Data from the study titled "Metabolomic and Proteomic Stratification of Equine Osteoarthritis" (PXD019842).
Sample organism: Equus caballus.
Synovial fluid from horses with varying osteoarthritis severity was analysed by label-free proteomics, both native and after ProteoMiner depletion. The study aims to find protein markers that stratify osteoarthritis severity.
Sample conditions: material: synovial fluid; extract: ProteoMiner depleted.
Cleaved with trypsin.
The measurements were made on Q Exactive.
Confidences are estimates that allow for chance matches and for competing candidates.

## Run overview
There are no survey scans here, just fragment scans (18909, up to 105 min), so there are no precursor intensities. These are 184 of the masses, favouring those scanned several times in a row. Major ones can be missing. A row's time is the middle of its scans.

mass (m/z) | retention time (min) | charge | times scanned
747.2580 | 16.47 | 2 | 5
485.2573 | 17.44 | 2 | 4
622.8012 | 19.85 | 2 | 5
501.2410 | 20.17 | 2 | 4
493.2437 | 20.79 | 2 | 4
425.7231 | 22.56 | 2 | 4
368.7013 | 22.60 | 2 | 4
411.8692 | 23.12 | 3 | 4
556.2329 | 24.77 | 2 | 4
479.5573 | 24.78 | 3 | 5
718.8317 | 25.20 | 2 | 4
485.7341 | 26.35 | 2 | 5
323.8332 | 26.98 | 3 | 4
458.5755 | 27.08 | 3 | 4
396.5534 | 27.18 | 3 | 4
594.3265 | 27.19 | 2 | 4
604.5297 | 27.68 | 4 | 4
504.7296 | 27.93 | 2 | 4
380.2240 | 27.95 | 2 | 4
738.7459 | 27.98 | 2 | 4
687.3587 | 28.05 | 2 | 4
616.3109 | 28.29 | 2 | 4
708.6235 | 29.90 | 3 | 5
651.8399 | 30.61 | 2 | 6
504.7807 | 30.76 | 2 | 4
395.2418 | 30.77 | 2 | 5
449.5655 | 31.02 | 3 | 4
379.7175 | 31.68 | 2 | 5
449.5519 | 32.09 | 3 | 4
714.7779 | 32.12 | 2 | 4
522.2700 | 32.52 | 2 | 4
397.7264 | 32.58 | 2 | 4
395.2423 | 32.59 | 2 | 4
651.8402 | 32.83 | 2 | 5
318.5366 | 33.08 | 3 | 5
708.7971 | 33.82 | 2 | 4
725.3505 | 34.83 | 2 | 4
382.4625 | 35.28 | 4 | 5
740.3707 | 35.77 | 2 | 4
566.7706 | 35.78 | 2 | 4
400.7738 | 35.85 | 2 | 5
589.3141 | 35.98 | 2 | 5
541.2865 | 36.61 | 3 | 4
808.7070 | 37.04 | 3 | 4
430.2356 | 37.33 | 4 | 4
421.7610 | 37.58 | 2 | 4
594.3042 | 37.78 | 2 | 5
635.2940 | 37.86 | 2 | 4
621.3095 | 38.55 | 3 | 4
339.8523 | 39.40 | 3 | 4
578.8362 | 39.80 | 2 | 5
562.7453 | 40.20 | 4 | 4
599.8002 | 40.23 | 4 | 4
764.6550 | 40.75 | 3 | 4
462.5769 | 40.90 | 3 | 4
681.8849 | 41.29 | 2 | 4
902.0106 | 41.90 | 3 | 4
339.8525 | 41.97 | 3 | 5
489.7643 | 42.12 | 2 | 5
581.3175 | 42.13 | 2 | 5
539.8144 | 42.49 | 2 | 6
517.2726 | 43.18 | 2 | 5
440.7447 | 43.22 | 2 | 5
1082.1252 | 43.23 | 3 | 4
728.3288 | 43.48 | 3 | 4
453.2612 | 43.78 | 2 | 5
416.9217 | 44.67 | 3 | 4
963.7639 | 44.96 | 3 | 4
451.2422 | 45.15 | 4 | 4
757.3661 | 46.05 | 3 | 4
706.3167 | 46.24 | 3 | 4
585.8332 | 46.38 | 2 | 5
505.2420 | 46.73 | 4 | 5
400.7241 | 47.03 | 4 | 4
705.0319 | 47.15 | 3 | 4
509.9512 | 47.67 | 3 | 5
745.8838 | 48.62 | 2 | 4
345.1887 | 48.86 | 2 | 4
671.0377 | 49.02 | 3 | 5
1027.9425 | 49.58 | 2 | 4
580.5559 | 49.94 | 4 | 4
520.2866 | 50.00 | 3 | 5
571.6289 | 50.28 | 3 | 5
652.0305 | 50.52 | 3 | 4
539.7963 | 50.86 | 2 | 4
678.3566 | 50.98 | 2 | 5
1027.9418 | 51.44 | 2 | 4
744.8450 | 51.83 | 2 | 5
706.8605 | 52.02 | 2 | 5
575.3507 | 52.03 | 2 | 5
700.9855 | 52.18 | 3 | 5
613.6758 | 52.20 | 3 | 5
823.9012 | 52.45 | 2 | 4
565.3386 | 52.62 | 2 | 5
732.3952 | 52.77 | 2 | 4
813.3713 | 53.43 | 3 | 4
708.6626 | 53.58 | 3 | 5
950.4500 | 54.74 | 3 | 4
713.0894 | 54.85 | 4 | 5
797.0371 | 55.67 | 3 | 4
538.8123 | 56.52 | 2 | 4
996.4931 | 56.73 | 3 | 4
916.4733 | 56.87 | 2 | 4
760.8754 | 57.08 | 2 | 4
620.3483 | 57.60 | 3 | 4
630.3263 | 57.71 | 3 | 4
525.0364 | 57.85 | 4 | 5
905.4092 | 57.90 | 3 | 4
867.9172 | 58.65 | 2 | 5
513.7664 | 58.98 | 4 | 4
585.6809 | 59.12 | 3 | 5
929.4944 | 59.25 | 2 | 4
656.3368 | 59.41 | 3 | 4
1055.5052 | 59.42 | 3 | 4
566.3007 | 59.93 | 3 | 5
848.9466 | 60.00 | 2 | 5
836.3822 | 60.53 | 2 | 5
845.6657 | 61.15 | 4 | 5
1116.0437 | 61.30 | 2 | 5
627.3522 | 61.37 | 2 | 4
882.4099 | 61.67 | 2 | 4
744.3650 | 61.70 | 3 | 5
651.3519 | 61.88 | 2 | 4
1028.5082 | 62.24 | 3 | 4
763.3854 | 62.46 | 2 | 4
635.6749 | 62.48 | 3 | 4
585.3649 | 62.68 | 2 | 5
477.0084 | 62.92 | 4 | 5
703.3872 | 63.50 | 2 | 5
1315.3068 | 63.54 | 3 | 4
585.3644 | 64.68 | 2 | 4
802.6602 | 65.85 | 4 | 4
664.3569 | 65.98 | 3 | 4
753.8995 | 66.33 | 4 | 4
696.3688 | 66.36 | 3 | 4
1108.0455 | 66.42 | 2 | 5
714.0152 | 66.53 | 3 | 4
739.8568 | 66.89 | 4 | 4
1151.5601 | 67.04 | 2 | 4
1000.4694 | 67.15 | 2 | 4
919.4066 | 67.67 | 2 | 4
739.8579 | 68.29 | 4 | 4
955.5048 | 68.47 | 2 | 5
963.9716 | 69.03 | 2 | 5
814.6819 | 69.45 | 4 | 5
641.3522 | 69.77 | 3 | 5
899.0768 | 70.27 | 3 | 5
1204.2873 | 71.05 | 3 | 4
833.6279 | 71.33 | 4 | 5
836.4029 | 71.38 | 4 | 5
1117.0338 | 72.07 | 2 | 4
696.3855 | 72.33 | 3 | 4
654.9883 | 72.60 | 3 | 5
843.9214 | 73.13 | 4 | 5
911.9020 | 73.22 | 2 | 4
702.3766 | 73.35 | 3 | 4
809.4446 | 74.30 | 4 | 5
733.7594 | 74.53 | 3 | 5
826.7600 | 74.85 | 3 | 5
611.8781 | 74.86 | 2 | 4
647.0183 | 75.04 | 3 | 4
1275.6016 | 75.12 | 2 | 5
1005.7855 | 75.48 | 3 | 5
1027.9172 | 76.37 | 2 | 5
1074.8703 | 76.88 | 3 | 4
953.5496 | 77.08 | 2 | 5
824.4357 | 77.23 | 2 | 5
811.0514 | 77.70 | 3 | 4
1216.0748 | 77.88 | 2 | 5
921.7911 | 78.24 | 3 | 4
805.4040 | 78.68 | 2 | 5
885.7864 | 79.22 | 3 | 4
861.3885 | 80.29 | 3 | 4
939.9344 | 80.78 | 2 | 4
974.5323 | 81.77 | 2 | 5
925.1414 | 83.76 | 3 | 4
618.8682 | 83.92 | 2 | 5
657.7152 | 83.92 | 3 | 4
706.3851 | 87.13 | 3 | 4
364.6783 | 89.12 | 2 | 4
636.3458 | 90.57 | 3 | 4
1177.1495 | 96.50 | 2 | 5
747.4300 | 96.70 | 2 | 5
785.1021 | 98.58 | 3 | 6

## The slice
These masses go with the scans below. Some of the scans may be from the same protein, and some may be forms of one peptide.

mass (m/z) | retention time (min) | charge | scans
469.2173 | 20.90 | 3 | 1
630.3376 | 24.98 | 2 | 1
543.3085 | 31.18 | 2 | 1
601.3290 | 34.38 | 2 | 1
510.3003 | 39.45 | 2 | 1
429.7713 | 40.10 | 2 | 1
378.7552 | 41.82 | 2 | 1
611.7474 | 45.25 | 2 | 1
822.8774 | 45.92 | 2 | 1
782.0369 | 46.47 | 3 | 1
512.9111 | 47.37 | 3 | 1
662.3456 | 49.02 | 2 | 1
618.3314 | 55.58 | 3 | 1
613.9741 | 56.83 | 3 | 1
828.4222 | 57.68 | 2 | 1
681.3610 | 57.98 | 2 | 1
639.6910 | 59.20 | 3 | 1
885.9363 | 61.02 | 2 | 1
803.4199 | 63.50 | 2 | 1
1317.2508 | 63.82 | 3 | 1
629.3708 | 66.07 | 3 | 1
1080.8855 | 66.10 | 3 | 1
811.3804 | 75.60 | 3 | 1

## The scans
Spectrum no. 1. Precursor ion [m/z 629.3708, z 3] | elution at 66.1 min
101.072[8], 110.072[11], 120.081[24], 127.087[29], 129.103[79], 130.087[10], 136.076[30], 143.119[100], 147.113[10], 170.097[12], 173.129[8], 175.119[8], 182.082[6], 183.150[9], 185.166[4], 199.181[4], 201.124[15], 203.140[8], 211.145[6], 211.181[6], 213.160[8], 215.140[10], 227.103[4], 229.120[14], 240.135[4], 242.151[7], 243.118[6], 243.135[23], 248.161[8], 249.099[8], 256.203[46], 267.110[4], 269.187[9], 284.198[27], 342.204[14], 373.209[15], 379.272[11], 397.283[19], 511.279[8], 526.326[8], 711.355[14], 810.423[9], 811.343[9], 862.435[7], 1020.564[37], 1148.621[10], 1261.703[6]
Candidates, best first:
1) [Carbamidomethyl]-ILIEVLQPLVAEHQAR, moderate
Peak identities: y1 at 175.119; y4 at 511.279; y6 at 711.355; y7 at 810.423; y9 at 1020.564; y10 at 1148.621; y11 at 1261.703; b2 at 284.198; b3 at 397.283; b4 at 526.326; b3-H2O at 379.272; a1 at 143.119; a2 at 256.203; internal-PL-CO at 183.150; internal-VL-CO at 185.166; internal-EV-CO at 201.124; internal-PL at 211.145; internal-VL at 213.160; internal-IE-CO at 215.140; internal-EV at 229.120; internal-LQ at 242.151; internal-IE at 243.135; internal-EH-H2O at 249.099; internal-EH at 267.110; internal-IEV at 342.204; immonium Q at 101.072; immonium H at 110.072

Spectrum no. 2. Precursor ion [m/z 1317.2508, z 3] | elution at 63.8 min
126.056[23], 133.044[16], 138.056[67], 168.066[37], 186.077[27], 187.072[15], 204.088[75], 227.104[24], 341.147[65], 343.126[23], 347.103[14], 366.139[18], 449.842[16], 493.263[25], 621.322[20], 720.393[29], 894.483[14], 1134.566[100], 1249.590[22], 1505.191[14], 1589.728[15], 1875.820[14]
Candidates, best first:
1) ADC[Carbamidomethyl]SPENPAPGDERGLDATEAGEDFVDPWMVQTSSAK, weak
Peak identities: y5 at 493.263; y6 at 621.322; y7 at 720.393; y10 at 1134.566; y11 at 1249.590; b2 at 187.072; b3 at 347.103; internal-PEN at 341.147; immonium C(cam) at 133.044

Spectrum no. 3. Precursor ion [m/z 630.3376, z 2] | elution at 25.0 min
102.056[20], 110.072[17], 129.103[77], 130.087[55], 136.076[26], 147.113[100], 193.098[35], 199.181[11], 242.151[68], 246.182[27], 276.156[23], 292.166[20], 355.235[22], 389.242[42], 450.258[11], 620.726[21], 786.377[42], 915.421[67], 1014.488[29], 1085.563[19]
Candidates, best first:
1) [Carbamidomethyl]-RQEVTDEVVK, very weak
Peak identities: y1 at 147.113; y2 at 246.182; b6 at 786.377; b7 at 915.421; b8 at 1014.488; y1-H2O at 129.103; y1-NH3 at 130.087; immonium E at 102.056

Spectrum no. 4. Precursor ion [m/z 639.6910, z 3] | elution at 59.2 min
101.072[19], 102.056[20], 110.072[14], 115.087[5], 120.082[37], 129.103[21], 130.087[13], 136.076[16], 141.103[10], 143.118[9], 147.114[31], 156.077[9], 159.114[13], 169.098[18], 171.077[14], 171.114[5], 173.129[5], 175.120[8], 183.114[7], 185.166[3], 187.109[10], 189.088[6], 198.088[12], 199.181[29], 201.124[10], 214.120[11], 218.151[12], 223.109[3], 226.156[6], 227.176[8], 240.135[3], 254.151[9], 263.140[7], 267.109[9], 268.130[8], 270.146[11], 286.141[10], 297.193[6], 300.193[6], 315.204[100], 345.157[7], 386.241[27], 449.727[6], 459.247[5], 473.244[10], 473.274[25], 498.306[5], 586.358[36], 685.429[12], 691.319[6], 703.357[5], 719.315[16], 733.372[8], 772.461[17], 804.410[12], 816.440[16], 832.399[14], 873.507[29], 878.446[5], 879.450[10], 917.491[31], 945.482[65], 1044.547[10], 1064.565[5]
Candidates, best first:
1) ILDRFGNEVTSVLSAPAK, very strong
Peak identities: y1 at 147.114; y2 at 218.151; y3 at 315.204; y4 at 386.241; y5 at 473.274; y6 at 586.358; y7 at 685.429; y8 at 772.461; y9 at 873.507; b2 at 227.176; b4 at 498.306; b7 at 816.440; b8 at 945.482; b8++ at 473.244; b9 at 1044.547; y1-H2O at 129.103; y1-NH3 at 130.087; y2-NH3 at 201.124; y3-H2O at 297.193; a2 at 199.181; a8 at 917.491; internal-AP-CO at 141.103; internal-SV-CO at 159.114; internal-AP at 169.098; internal-TS-H2O at 171.077; internal-SV at 187.109; internal-TS at 189.088; internal-APA at 240.135; internal-SVL at 300.193; immonium E at 102.056; immonium F at 120.082

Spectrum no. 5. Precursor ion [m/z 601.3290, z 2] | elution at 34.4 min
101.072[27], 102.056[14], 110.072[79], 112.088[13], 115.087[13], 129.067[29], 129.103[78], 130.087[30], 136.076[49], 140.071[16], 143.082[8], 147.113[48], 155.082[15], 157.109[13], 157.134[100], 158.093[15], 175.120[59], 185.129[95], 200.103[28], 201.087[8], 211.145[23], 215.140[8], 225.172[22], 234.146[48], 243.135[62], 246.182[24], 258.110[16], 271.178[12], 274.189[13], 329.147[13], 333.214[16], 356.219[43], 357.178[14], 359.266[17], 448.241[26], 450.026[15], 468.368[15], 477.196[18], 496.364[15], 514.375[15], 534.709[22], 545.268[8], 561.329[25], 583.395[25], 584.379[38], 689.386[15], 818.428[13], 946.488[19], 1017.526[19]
Candidates, best first:
1) LAAGAQ[Deamidated]QIDVSK, strong
Peak identities: y1 at 147.113; y2 at 234.146; y3 at 333.214; y4 at 448.241; y5 at 561.329; y6 at 689.386; y7 at 818.428; y9 at 946.488; y10 at 1017.526; b2 at 185.129; y1-H2O at 129.103; y1-NH3 at 130.087; a2 at 157.134; internal-AAG at 200.103; internal-GAQ[Deamidated] at 258.110; internal-AQ[Deamidated]Q at 329.147; internal-QID at 357.178; immonium Q at 101.072

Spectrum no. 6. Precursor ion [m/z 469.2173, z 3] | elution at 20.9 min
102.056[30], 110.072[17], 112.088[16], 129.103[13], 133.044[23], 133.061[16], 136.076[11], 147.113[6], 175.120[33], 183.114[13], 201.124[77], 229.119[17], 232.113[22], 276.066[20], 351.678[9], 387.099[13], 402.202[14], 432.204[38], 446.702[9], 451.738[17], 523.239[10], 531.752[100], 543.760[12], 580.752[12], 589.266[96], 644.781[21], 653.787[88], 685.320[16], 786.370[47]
Candidates, best first:
1) VEDC[Carbamidomethyl]VTNRPC[Carbamidomethyl]R, very strong
Peak identities: y1 at 175.120; y3 at 432.204; y5++ at 351.678; y6++ at 402.202; y7++ at 451.738; y8++ at 531.752; y9++ at 589.266; y10++ at 653.787; b2 at 229.119; y5-NH3 at 685.320; y6-NH3 at 786.370; y8-NH3++ at 523.239; y9-NH3++ at 580.752; y10-H2O++ at 644.781; a2 at 201.124; internal-DC[Carbamidomethyl] at 276.066; immonium E at 102.056; immonium R-NH3 at 112.088; immonium C(cam) at 133.044

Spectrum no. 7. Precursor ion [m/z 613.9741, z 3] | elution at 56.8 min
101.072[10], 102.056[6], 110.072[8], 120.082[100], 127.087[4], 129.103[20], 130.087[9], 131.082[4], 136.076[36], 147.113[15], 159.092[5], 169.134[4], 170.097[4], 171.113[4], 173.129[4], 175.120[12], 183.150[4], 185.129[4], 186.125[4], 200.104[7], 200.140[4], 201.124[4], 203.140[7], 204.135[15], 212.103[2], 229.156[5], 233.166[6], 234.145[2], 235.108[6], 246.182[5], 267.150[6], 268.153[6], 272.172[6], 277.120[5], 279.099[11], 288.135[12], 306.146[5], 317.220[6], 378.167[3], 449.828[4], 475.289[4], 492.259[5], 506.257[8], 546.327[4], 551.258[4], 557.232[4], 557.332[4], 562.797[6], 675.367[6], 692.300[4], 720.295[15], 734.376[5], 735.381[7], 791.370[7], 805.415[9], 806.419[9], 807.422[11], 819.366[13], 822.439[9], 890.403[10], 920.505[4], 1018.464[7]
Candidates, best first:
1) [Delta:H(2)C(2)]-DSGRDYVAQFEASALGK, moderate
Peak identities: y1 at 147.113; y2 at 204.135; y3 at 317.220; y5 at 475.289; y6 at 546.327; y7 at 675.367; y8 at 822.439; y15++ at 806.419; b5 at 557.232; b6 at 720.295; b7 at 819.366; b8 at 890.403; b9 at 1018.464; y1-H2O at 129.103; y1-NH3 at 130.087; y2-H2O at 186.125; y8-NH3 at 805.415; a6 at 692.300; a7 at 791.370; internal-VA at 171.113; internal-AL at 185.129; internal-AQ at 200.104; internal-FE at 277.120; internal-DY at 279.099; internal-DYV at 378.167; immonium Q at 101.072; immonium E at 102.056; immonium F at 120.082; immonium Y at 136.076

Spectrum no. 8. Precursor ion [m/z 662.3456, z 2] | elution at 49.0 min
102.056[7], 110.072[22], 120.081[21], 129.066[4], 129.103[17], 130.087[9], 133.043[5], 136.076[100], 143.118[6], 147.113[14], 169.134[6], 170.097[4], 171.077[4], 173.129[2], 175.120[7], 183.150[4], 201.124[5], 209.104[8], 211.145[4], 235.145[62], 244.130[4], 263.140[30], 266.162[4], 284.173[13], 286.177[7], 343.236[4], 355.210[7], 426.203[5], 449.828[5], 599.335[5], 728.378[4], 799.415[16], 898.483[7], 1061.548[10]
Candidates, best first:
1) YVYVAELMAHK, very strong
Peak identities: y1 at 147.113; y2 at 284.173; y3 at 355.210; y5 at 599.335; y6 at 728.378; y7 at 799.415; y8 at 898.483; y9 at 1061.548; b2 at 263.140; b3 at 426.203; y1-H2O at 129.103; y1-NH3 at 130.087; y2-H2O at 266.162; a2 at 235.145; internal-AH at 209.104; immonium E at 102.056; immonium H at 110.072; immonium Y at 136.076

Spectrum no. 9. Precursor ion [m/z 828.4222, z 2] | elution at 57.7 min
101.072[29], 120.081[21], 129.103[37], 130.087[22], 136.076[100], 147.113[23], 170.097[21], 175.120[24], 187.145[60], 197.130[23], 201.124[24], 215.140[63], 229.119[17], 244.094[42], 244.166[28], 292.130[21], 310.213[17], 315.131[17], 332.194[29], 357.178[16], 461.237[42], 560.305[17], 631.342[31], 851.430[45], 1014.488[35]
Candidates, best first:
1) LTLDQAYGYAVENAK, very strong
Peak identities: y1 at 147.113; y3 at 332.194; y4 at 461.237; y5 at 560.305; y6 at 631.342; y8 at 851.430; y9 at 1014.488; b2 at 215.140; y1-H2O at 129.103; y1-NH3 at 130.087; y2-NH3 at 201.124; b2-H2O at 197.130; b3-H2O at 310.213; a2 at 187.145; internal-LD at 229.119; internal-DQ at 244.094; internal-AYG at 292.130; internal-DQA at 315.131; internal-LDQ at 357.178; immonium Q at 101.072; immonium Y at 136.076

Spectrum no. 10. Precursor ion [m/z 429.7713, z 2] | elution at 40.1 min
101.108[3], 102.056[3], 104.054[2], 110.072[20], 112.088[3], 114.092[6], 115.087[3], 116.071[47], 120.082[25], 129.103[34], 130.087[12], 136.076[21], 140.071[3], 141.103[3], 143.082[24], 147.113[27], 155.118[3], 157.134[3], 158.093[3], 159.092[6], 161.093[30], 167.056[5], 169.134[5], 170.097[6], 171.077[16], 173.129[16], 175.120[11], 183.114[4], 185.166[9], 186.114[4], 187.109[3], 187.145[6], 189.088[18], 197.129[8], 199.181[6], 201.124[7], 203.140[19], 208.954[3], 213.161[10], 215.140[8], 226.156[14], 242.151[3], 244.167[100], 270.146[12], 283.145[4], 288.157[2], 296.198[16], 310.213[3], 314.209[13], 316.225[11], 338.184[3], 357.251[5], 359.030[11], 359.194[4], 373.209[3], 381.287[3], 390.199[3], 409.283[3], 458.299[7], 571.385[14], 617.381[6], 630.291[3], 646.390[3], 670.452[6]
Candidates, best first:
1) STVLTIPK, very strong
Peak identities: y1 at 147.113; y2 at 244.167; y3 at 357.251; y4 at 458.299; y5 at 571.385; y6 at 670.452; b2 at 189.088; b3 at 288.157; y1-H2O at 129.103; y1-NH3 at 130.087; y2-H2O at 226.156; b2-H2O at 171.077; b3-H2O at 270.146; a2 at 161.093; internal-TVL-H2O at 296.198; internal-TVL at 314.209; immonium K at 101.108

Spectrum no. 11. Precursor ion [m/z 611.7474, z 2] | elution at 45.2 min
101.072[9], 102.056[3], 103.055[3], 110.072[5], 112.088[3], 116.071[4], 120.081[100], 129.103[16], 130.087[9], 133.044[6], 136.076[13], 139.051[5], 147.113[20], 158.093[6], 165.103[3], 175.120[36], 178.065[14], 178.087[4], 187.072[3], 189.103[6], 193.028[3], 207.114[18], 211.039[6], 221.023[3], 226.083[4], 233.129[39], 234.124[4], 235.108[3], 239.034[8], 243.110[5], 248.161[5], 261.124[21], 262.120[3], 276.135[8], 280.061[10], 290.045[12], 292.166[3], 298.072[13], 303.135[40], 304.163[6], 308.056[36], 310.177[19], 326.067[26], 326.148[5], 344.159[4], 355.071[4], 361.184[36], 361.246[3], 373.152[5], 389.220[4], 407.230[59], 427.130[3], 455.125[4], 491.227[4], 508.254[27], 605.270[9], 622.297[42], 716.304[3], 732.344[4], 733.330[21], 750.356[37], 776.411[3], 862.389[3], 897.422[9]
Candidates, best first:
1) C[Trioxidation]SSFQNFGER, strong
Peak identities: y1 at 175.120; y2 at 304.163; y3 at 361.184; y4 at 508.254; y5 at 622.297; y6 at 750.356; y7 at 897.422; b2 at 239.034; b3 at 326.067; y1-NH3 at 158.093; y3-NH3 at 344.159; y4-NH3 at 491.227; y5-NH3 at 605.270; y5-NH3++ at 303.135; y6-H2O at 732.344; y6-NH3 at 733.330; b2-H2O at 221.023; b3-H2O at 308.056; b4-H2O at 455.125; a2 at 211.039; a3 at 298.072; internal-GE at 187.072; internal-SF-CO at 207.114; internal-NF-CO at 234.124; internal-SF at 235.108; internal-QN at 243.110; internal-NF at 262.120; internal-FQ at 276.135; immonium Q at 101.072; immonium E at 102.056; immonium R-NH3 at 112.088; immonium F at 120.081

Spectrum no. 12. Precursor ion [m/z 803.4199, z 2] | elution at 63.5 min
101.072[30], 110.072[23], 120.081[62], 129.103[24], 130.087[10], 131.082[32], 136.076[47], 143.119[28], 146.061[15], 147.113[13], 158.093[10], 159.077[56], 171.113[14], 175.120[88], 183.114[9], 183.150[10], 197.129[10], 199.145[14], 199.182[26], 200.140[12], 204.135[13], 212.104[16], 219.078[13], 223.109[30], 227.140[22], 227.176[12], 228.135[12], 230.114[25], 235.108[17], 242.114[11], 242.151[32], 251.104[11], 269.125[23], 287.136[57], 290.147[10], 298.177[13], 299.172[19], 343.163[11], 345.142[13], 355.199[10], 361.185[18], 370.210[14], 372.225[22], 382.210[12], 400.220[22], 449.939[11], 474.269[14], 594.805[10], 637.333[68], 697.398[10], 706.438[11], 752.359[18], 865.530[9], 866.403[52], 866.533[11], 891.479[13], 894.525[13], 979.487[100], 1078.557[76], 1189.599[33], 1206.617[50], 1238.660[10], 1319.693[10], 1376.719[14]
Candidates, best first:
1) SAAGLQVLNDYLADR, very strong
Peak identities: y1 at 175.120; y2 at 290.147; y3 at 361.185; y4 at 474.269; y5 at 637.333; y6 at 752.359; y7 at 866.403; y8 at 979.487; y9 at 1078.557; y10 at 1206.617; y11 at 1319.693; y12 at 1376.719; b2 at 159.077; b3 at 230.114; b4 at 287.136; b5 at 400.220; y1-NH3 at 158.093; y10-NH3 at 1189.599; y10-H2O++ at 594.805; b3-H2O at 212.104; b4-H2O at 269.125; b5-H2O at 382.210; a2 at 131.082; a5 at 372.225; internal-GL-CO at 143.119; internal-GL at 171.113; internal-QV-CO at 200.140; internal-QV at 228.135; internal-LQ at 242.151; internal-GLQ at 299.172; internal-LND at 343.163; internal-AGLQ at 370.210; immonium Q at 101.072; immonium Y at 136.076

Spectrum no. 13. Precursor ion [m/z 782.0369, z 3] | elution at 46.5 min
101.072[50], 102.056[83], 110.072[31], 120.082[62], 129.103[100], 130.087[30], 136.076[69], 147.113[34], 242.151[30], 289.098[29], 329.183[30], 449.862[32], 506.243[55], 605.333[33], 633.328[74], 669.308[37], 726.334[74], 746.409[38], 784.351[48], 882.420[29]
Candidates, best first:
1) KEDFILQNEEESVNYC[Carbamidomethyl]QAK, strong
Peak identities: y1 at 147.113; y4 at 506.243; y5 at 669.308; y7 at 882.420; b5 at 633.328; b6 at 746.409; y1-H2O at 129.103; y1-NH3 at 130.087; y3-NH3 at 329.183; a5 at 605.333; internal-LQ at 242.151; internal-C[Carbamidomethyl]Q at 289.098; immonium Q at 101.072; immonium E at 102.056; immonium F at 120.082; immonium Y at 136.076

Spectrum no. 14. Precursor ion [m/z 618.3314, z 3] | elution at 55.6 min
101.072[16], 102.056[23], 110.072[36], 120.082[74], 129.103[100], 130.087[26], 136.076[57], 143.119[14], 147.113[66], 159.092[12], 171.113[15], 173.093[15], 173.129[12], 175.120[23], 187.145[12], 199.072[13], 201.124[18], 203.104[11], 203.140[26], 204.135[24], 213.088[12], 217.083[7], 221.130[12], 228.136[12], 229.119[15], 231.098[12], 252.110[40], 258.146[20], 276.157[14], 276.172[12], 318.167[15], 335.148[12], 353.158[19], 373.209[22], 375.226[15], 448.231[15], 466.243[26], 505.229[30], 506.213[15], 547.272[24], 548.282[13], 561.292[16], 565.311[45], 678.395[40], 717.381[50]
Candidates, best first:
1) NHTLVLLDTEGLGDVEK, very strong
Peak identities: y1 at 147.113; y2 at 276.157; y3 at 375.226; y5 at 547.272; y7 at 717.381; b2 at 252.110; b3 at 353.158; b4 at 466.243; b5 at 565.311; b6 at 678.395; y1-H2O at 129.103; y1-NH3 at 130.087; y2-H2O at 258.146; b3-H2O at 335.148; b4-H2O at 448.231; b5-NH3 at 548.282; internal-GL-CO at 143.119; internal-GL at 171.113; internal-DT-H2O at 199.072; internal-LD-CO at 201.124; internal-TE-CO at 203.104; internal-TE-H2O at 213.088; internal-DT at 217.083; internal-GLG at 228.136; internal-LD at 229.119; internal-TE at 231.098; immonium E at 102.056; immonium H at 110.072

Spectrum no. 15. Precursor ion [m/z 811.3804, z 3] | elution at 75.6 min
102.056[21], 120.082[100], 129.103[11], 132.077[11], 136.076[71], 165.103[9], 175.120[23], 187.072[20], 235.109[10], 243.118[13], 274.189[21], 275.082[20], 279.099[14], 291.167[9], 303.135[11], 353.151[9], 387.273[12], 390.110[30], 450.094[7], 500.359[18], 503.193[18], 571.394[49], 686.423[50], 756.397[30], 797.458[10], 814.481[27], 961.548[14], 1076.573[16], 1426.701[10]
Candidates, best first:
1) NC[Carbamidomethyl]DLFEEVGEYDFQN[Deamidated]ALIVR, very strong
Peak identities: y1 at 175.120; y2 at 274.189; y3 at 387.273; y4 at 500.359; y5 at 571.394; y6 at 686.423; y7 at 814.481; y8 at 961.548; y9 at 1076.573; b2 at 275.082; b3 at 390.110; b4 at 503.193; y7-NH3 at 797.458; internal-GE at 187.072; internal-YD at 279.099; immonium E at 102.056; immonium F at 120.082; immonium Y at 136.076

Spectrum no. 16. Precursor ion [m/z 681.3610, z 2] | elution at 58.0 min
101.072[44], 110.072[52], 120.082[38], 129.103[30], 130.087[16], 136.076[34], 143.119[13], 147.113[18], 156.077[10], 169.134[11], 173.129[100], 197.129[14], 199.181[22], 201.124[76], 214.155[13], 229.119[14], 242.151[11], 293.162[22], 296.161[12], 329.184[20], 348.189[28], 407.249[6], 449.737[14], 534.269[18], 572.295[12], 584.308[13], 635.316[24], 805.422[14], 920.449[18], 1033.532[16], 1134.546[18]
Candidates, best first:
1) SIQLDGLTWGGSK, very strong
Peak identities: y1 at 147.113; y4 at 348.189; y5 at 534.269; y6 at 635.316; y8 at 805.422; y9 at 920.449; y10 at 1033.532; b2 at 201.124; b3 at 329.184; y1-H2O at 129.103; y1-NH3 at 130.087; y11-H2O++ at 572.295; a2 at 173.129; internal-IQ-CO at 214.155; internal-LD at 229.119; internal-IQ at 242.151; immonium Q at 101.072

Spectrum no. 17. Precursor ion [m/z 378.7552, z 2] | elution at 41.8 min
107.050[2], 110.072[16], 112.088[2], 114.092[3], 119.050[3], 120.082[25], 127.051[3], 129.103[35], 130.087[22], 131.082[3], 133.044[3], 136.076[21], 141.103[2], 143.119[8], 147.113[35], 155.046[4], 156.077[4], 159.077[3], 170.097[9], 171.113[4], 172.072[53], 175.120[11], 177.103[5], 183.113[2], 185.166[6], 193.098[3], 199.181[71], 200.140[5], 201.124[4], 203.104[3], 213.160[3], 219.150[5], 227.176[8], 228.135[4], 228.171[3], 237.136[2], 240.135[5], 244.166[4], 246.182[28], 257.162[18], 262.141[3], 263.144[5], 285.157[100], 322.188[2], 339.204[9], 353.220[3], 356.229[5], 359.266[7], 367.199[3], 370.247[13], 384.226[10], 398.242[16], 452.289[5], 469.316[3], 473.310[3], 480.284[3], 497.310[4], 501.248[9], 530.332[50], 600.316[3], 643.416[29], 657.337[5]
Candidates, best first:
1) LLGNLVK, strong
Peak identities: y1 at 147.113; y2 at 246.182; y3 at 359.266; y4 at 473.310; y5 at 530.332; y6 at 643.416; b2 at 227.176; b4 at 398.242; y1-H2O at 129.103; y1-NH3 at 130.087; y2-H2O at 228.171; a2 at 199.181; a4 at 370.247; internal-LGN at 285.157; internal-GNLV at 384.226

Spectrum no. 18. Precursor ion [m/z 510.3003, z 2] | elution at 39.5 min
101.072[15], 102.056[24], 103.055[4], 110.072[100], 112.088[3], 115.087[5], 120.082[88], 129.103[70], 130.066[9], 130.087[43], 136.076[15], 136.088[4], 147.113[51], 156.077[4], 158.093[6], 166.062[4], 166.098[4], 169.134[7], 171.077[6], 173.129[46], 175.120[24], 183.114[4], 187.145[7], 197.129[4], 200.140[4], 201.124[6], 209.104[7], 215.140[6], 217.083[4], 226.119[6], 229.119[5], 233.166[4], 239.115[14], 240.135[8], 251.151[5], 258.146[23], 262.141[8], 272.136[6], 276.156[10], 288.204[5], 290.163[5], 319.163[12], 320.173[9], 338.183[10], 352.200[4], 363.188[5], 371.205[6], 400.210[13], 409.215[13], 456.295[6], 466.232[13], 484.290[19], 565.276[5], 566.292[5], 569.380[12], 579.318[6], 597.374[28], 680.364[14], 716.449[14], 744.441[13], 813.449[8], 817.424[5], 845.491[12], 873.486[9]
Candidates, best first:
1) RDVILFEK, very strong
Peak identities: y1 at 147.113; y2 at 276.156; b2 at 272.136; b3 at 371.205; b4 at 484.290; b5 at 597.374; b6 at 744.441; b7 at 873.486; y1-H2O at 129.103; y1-NH3 at 130.087; y2-H2O at 258.146; a4 at 456.295; a5 at 569.380; a6 at 716.449; a7 at 845.491; immonium E at 102.056; immonium R-NH3 at 112.088; immonium F at 120.082

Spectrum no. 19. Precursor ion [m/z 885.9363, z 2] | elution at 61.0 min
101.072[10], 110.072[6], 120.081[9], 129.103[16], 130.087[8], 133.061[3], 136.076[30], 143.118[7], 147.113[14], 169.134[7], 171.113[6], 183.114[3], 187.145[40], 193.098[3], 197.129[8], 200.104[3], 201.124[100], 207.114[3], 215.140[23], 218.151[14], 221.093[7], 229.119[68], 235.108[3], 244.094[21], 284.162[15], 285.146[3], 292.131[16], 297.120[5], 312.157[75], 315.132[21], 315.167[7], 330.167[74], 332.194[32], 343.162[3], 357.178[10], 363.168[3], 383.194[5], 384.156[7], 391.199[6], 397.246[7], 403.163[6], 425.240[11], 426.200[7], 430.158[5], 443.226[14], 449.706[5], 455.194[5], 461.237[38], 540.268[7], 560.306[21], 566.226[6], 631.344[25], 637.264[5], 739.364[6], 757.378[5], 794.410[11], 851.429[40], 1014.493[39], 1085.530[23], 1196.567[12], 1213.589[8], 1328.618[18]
Compared with scan 9, this peptide measures about 115.03 Da heavier. Shared peaks include that scan's y1, y3, y4, y5, y6, y8 and y9. Moved by the same mass: that scan's b2 to 330.167 (b3 here).
Candidates, best first:
1) DLTLDQAYGYAVENAK, very strong
Peak identities: y1 at 147.113; y2 at 218.151; y3 at 332.194; y4 at 461.237; y5 at 560.306; y6 at 631.344; y7 at 794.410; y8 at 851.429; y9 at 1014.493; y10 at 1085.530; y11 at 1213.589; y12 at 1328.618; b2 at 229.119; b3 at 330.167; b7 at 757.378; y1-H2O at 129.103; y1-NH3 at 130.087; y3-NH3 at 315.167; y4-H2O at 443.226; y11-NH3 at 1196.567; b3-H2O at 312.157; b4-H2O at 425.240; b5-H2O at 540.268; b7-H2O at 739.364; a2 at 201.124; internal-AV-CO at 143.118; internal-AV at 171.113; internal-LT-CO at 187.145; internal-YG-CO at 193.098; internal-LT-H2O at 197.129; internal-QA at 200.104; internal-AY-CO at 207.114; internal-LT at 215.140; internal-YG at 221.093; internal-AY at 235.108; internal-DQ at 244.094; internal-AYG at 292.131; internal-DQA at 315.132; internal-VEN at 343.162; internal-LDQ at 357.178; internal-QAY at 363.168; internal-YGY at 384.156; internal-GYAV at 391.199; internal-AYGY at 455.194; immonium Q at 101.072; immonium Y at 136.076

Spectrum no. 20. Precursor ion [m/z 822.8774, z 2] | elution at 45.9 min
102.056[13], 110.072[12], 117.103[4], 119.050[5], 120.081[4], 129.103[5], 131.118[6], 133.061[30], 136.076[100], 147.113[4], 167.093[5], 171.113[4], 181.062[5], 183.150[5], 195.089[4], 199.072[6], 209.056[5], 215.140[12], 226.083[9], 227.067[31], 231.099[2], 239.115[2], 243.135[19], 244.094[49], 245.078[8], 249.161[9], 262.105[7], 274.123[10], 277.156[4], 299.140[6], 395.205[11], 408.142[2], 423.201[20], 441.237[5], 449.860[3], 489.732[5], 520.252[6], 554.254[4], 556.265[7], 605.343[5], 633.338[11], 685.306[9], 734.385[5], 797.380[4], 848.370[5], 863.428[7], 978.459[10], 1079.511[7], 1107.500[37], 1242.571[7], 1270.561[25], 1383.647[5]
Candidates, best first:
1) LDGHPITEDEYLEN, very strong
Peak identities: y1 at 133.061; y2 at 262.105; b4 at 423.201; b5 at 520.252; b6 at 633.338; b7 at 734.385; b8 at 863.428; b9 at 978.459; b9++ at 489.732; b10 at 1107.500; b10++ at 554.254; b11 at 1270.561; b12 at 1383.647; y2-H2O at 244.094; y2-NH3 at 245.078; a4 at 395.205; a6 at 605.343; a10 at 1079.511; a11 at 1242.571; internal-GH-CO at 167.093; internal-GH at 195.089; internal-IT at 215.140; internal-TE at 231.099; internal-LE at 243.135; internal-YL-CO at 249.161; internal-YL at 277.156; internal-DEY at 408.142; internal-PITE at 441.237; internal-PITED at 556.265; internal-PITEDE at 685.306; immonium E at 102.056; immonium H at 110.072; immonium Y at 136.076

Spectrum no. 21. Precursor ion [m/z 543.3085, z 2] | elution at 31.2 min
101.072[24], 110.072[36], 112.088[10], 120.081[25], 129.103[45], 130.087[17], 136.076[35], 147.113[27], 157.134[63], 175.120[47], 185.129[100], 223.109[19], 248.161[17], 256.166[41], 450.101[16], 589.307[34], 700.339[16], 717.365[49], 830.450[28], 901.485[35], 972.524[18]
Candidates, best first:
1) LAALQNSVNR, very strong
Peak identities: y1 at 175.120; y5 at 589.307; y6 at 717.365; y7 at 830.450; y8 at 901.485; y9 at 972.524; b2 at 185.129; b3 at 256.166; y6-NH3 at 700.339; a2 at 157.134; immonium Q at 101.072; immonium R-NH3 at 112.088

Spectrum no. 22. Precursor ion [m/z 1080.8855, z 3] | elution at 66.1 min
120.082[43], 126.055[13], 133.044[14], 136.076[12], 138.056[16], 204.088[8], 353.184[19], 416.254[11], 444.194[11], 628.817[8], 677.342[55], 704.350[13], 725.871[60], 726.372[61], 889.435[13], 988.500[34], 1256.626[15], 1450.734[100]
Candidates, best first:
1) VLSSSGSEAAVPSVC[Carbamidomethyl]FLVPPPNQEAQEAITR, weak
Peak identities: y11 at 1256.626; y11++ at 628.817; y12++ at 677.342; y13 at 1450.734; y13++ at 725.871; b10 at 889.435; b11 at 988.500; internal-PSVC[Carbamidomethyl] at 444.194; internal-PSVC[Carbamidomethyl]FL at 704.350; immonium F at 120.082; immonium C(cam) at 133.044; y13++ 13C at 726.372

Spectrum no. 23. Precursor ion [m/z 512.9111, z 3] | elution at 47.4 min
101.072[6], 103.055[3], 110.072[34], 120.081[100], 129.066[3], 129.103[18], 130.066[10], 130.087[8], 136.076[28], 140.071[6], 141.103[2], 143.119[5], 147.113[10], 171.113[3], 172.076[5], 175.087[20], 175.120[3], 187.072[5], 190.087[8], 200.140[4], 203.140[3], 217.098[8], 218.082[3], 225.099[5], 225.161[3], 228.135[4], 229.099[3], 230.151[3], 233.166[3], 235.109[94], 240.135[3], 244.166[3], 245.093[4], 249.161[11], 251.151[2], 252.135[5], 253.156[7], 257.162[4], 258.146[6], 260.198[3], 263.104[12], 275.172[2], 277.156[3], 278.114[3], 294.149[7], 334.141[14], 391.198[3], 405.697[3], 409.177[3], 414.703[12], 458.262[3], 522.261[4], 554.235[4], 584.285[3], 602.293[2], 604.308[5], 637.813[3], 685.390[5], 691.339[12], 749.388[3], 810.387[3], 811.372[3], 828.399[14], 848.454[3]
Candidates, best first:
1) DFADFIHSSNQQK, very strong
Peak identities: y1 at 147.113; y2 at 275.172; y5 at 604.308; y6 at 691.339; y7 at 828.399; y7++ at 414.703; y10++ at 602.293; y11++ at 637.813; b2 at 263.104; b3 at 334.141; y1-H2O at 129.103; y1-NH3 at 130.087; y2-H2O at 257.162; y2-NH3 at 258.146; y7-H2O at 810.387; y7-NH3 at 811.372; y7-H2O++ at 405.697; b2-H2O at 245.093; a2 at 235.109; internal-AD at 187.072; internal-HS at 225.099; internal-IH at 251.151; immonium Q at 101.072; immonium H at 110.072; immonium F at 120.081

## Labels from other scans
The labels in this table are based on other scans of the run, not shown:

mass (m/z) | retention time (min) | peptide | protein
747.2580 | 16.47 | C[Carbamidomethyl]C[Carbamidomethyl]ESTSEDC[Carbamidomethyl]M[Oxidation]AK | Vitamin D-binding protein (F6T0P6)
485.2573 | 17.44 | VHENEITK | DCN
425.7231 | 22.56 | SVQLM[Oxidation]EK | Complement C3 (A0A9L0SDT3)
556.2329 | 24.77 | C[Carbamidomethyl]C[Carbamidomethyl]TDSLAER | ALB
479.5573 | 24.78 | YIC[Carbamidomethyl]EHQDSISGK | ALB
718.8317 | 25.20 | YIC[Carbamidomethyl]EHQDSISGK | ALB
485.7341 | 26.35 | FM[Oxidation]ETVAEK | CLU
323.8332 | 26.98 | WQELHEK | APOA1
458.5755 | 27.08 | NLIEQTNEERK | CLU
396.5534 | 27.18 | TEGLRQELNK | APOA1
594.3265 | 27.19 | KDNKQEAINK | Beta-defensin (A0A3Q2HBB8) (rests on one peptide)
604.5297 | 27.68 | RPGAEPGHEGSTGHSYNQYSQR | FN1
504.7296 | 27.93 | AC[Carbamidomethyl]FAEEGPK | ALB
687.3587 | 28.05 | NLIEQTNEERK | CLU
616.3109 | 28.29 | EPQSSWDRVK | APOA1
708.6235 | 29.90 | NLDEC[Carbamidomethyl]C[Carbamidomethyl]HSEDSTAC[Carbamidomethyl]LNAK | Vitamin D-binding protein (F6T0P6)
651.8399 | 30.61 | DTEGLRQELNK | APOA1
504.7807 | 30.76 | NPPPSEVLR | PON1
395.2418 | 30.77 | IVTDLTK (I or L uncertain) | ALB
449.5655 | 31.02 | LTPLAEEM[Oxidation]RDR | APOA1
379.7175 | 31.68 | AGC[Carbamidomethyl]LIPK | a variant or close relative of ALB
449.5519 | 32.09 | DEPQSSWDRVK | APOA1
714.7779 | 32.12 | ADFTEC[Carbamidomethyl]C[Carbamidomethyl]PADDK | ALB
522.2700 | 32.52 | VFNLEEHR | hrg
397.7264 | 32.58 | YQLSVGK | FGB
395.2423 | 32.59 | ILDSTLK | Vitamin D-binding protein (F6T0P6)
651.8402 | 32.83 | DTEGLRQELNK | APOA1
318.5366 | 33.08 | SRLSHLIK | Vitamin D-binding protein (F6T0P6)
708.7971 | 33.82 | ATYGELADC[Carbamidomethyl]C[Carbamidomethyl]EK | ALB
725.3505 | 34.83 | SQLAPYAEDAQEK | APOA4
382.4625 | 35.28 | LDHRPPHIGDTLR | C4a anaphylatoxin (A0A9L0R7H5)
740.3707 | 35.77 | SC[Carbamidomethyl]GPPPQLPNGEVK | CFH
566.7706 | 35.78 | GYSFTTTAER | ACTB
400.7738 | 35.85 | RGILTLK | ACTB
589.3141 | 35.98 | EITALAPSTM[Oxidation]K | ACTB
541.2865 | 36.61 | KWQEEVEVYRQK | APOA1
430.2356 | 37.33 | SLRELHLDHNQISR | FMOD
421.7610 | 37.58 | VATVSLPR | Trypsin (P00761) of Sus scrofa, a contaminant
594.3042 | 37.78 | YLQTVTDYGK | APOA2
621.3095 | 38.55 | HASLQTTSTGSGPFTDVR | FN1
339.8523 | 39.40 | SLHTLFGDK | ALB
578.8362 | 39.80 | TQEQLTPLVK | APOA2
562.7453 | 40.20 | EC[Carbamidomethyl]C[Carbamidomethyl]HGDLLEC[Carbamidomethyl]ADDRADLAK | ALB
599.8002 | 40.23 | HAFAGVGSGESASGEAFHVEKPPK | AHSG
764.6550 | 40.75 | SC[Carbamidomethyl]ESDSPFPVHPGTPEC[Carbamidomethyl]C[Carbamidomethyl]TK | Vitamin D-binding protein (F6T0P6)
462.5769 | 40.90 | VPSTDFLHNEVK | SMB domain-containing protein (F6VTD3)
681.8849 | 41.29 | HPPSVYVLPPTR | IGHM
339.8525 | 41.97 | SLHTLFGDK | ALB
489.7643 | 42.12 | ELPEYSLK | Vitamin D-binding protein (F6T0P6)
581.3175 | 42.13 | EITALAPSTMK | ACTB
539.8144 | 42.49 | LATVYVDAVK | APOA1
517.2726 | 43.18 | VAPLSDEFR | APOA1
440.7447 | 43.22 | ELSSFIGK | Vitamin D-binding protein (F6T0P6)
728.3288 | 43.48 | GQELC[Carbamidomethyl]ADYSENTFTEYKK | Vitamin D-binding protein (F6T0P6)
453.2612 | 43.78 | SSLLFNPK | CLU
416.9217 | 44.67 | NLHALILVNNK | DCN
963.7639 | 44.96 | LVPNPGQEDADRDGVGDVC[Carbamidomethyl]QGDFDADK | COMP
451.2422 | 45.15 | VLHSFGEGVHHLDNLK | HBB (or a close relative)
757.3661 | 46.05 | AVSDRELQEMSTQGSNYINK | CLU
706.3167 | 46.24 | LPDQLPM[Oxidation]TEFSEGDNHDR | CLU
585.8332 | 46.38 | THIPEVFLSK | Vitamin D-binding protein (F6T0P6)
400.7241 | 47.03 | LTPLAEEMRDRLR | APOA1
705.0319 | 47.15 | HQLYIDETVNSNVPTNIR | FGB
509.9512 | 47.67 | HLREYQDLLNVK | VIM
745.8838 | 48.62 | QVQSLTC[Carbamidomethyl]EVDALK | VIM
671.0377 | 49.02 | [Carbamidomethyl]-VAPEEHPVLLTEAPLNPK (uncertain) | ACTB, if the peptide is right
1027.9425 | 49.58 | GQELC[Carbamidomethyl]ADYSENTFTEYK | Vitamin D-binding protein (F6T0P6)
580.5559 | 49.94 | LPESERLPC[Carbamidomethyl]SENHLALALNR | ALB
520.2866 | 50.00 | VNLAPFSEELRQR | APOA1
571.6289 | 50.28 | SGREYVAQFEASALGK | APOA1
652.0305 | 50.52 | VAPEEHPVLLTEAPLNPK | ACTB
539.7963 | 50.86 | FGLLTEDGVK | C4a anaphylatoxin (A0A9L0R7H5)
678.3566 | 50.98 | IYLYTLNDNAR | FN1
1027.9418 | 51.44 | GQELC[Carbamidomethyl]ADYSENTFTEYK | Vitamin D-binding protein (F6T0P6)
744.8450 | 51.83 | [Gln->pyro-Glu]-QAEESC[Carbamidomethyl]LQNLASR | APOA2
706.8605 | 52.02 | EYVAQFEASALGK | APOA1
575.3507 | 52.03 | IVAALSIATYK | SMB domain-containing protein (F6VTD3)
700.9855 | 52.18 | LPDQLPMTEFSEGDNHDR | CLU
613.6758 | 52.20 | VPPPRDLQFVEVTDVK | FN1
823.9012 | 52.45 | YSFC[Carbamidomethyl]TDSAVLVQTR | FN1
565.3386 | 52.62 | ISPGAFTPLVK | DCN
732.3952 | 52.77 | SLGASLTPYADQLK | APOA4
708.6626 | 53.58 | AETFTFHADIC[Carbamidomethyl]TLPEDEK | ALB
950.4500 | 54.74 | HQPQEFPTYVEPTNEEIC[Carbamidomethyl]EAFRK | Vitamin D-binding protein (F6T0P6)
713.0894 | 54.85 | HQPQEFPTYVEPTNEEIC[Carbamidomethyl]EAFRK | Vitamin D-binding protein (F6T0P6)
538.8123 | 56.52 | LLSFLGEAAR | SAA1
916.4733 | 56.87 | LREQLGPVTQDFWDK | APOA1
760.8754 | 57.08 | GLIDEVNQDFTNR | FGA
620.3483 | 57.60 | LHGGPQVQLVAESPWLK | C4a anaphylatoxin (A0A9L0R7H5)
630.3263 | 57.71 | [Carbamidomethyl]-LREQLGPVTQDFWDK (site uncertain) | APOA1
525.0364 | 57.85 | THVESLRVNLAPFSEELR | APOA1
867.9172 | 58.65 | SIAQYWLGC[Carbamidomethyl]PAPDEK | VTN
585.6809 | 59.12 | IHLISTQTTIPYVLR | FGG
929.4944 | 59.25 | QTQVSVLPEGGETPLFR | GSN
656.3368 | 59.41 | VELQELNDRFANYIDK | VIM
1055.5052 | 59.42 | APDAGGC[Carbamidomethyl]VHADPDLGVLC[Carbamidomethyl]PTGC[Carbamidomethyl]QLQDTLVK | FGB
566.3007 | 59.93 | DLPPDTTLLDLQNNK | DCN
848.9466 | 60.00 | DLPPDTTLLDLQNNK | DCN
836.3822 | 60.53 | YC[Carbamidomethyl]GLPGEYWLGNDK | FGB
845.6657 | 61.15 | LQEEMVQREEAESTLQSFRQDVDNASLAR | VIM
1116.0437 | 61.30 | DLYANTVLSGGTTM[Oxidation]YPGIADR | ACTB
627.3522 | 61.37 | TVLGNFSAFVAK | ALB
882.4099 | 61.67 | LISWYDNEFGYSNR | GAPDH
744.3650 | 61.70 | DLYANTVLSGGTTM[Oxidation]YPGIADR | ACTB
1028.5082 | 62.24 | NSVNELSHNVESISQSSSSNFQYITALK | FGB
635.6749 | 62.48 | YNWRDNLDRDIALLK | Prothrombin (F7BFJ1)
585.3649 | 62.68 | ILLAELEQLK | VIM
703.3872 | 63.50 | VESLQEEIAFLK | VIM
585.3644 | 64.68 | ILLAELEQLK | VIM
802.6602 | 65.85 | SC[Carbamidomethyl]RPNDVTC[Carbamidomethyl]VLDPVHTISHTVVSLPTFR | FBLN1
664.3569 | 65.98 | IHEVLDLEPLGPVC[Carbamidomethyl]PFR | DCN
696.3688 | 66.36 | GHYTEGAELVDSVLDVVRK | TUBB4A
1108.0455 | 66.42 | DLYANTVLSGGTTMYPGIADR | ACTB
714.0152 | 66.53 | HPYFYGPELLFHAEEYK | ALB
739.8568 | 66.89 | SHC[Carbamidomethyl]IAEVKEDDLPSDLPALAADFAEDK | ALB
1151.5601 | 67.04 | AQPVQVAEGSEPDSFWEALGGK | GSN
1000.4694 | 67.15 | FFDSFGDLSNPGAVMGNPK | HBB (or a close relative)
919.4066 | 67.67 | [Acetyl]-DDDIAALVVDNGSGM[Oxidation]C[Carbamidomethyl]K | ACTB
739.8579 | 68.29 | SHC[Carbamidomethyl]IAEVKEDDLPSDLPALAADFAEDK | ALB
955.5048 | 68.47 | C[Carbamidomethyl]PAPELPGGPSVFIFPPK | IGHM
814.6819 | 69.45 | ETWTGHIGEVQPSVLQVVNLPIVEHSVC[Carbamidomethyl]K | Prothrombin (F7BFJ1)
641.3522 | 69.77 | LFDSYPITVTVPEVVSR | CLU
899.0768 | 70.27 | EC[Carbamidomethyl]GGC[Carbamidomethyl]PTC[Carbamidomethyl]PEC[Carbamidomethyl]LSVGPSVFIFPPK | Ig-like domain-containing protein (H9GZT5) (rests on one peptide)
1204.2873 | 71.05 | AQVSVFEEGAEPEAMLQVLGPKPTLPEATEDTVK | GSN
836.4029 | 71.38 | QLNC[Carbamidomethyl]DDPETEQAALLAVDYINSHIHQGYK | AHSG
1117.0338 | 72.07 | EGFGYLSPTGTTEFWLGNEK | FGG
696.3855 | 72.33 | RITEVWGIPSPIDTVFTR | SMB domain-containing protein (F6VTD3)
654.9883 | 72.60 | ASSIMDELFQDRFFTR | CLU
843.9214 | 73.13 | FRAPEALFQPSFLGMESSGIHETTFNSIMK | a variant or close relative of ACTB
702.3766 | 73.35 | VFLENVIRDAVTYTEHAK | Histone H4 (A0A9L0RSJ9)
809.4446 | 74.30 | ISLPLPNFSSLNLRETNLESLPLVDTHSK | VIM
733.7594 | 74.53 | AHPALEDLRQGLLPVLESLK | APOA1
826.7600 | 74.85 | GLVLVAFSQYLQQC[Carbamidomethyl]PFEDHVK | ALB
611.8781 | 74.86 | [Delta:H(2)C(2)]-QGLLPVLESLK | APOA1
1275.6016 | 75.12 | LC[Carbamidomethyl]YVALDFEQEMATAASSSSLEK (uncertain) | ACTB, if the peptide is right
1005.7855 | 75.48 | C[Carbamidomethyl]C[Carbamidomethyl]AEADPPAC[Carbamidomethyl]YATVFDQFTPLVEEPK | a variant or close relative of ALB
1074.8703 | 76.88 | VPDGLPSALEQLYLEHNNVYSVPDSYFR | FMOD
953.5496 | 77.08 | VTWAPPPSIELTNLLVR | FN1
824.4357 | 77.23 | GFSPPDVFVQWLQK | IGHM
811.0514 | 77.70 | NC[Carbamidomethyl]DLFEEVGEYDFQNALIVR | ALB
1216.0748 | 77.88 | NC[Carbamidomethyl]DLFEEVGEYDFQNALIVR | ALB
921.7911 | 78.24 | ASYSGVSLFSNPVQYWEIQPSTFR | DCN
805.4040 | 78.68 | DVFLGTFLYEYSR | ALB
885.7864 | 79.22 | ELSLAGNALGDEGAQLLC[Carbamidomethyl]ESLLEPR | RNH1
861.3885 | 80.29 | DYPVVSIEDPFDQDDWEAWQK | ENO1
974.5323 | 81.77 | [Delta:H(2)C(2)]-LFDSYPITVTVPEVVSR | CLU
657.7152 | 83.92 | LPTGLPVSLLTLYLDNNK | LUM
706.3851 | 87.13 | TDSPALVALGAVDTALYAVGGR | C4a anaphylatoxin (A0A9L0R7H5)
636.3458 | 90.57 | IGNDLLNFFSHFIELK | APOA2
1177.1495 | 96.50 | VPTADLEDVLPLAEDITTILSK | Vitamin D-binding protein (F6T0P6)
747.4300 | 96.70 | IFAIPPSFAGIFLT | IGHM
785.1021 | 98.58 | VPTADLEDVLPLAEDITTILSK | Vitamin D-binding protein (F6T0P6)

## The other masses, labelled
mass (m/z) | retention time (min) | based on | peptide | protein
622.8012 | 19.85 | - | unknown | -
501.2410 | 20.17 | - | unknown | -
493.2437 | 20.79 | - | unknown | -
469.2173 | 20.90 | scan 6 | VEDC[Carbamidomethyl]VTNRPC[Carbamidomethyl]R | C8B
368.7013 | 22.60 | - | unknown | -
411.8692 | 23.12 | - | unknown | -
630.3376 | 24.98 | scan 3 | [Carbamidomethyl]-RQEVTDEVVK (only a guess) | WARS1, if the peptide is right
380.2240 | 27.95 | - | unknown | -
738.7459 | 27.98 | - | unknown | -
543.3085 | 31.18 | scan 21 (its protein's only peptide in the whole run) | LAALQNSVNR | FBLN7 (rests on one peptide)
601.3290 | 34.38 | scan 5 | LAAGAQ[Deamidated]QIDVSK | PLG
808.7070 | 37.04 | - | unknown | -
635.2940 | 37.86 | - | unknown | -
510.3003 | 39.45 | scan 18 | RDVILFEK | PLG
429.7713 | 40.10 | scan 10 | STVLTIPK | F13A1
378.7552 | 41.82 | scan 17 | LLGNLVK | GBP6
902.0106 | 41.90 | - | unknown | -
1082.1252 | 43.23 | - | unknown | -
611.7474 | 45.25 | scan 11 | C[Trioxidation]SSFQNFGER | ALB
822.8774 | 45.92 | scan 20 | LDGHPITEDEYLEN | GBP6
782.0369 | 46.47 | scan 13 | KEDFILQNEEESVNYC[Carbamidomethyl]QAK | GBP6
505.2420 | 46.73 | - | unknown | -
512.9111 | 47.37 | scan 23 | DFADFIHSSNQQK | A2M
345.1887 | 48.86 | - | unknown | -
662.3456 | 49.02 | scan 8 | YVYVAELMAHK | PON1
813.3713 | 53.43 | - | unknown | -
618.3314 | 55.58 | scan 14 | NHTLVLLDTEGLGDVEK | GBP6
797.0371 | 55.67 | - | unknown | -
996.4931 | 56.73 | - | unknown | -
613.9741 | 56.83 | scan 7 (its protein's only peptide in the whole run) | [Delta:H(2)C(2)]-DSGRDYVAQFEASALGK (uncertain) | APOA1 of Bos taurus, a contaminant, if the peptide is right (rests on one peptide)
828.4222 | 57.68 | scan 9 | LTLDQAYGYAVENAK | WARS1
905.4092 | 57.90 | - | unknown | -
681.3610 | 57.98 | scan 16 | SIQLDGLTWGGSK | a variant or close relative of EEF1B2
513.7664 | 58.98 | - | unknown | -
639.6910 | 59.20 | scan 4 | ILDRFGNEVTSVLSAPAK | GBP6
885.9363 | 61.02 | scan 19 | DLTLDQAYGYAVENAK | WARS1
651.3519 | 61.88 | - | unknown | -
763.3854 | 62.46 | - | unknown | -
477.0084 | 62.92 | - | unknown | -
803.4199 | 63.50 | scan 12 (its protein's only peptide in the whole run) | SAAGLQVLNDYLADR | EEF1B2 (rests on one peptide)
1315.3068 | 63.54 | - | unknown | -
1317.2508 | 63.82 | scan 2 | ADC[Carbamidomethyl]SPENPAPGDERGLDATEAGEDFVDPWMVQTSSAK (uncertain) | WARS1, if the peptide is right
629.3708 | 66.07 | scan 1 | [Carbamidomethyl]-ILIEVLQPLVAEHQAR (uncertain) | WARS1, if the peptide is right
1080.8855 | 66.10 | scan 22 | VLSSSGSEAAVPSVC[Carbamidomethyl]FLVPPPNQEAQEAITR (uncertain) | PLEC, if the peptide is right
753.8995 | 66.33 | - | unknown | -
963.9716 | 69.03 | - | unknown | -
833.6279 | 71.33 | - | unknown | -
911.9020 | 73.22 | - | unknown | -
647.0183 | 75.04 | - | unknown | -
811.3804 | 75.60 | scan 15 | NC[Carbamidomethyl]DLFEEVGEYDFQN[Deamidated]ALIVR | ALB
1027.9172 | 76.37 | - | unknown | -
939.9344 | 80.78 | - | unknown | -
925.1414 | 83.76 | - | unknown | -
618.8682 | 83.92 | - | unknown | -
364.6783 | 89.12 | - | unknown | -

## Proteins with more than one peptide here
- Scans 4, 13, 14, 17 and 20: 5 peptides of Guanylate binding protein family member 6 (GBP6, A0A3Q2LTG3). These scans cover residues 90-106, 189-202, 391-409 and 596-620 of its 629 residues.
- Scans 5 and 18: 2 peptides of Plasminogen (PLG, A0A9L0SQ87). These scans cover residues 156-163 and 713-724 of its 878 residues.
- Scans 9 and 19: 2 peptides of Tryptophan--tRNA ligase, cytoplasmic (WARS1, A0A9L0R368). These scans cover residues 200-215 of its 466 residues. Scans 1, 2 and 3 may belong here too.
- Scans 11 and 15: 2 peptides of Albumin (ALB, P35747). These scans cover residues 223-232 and 414-433 of its 607 residues.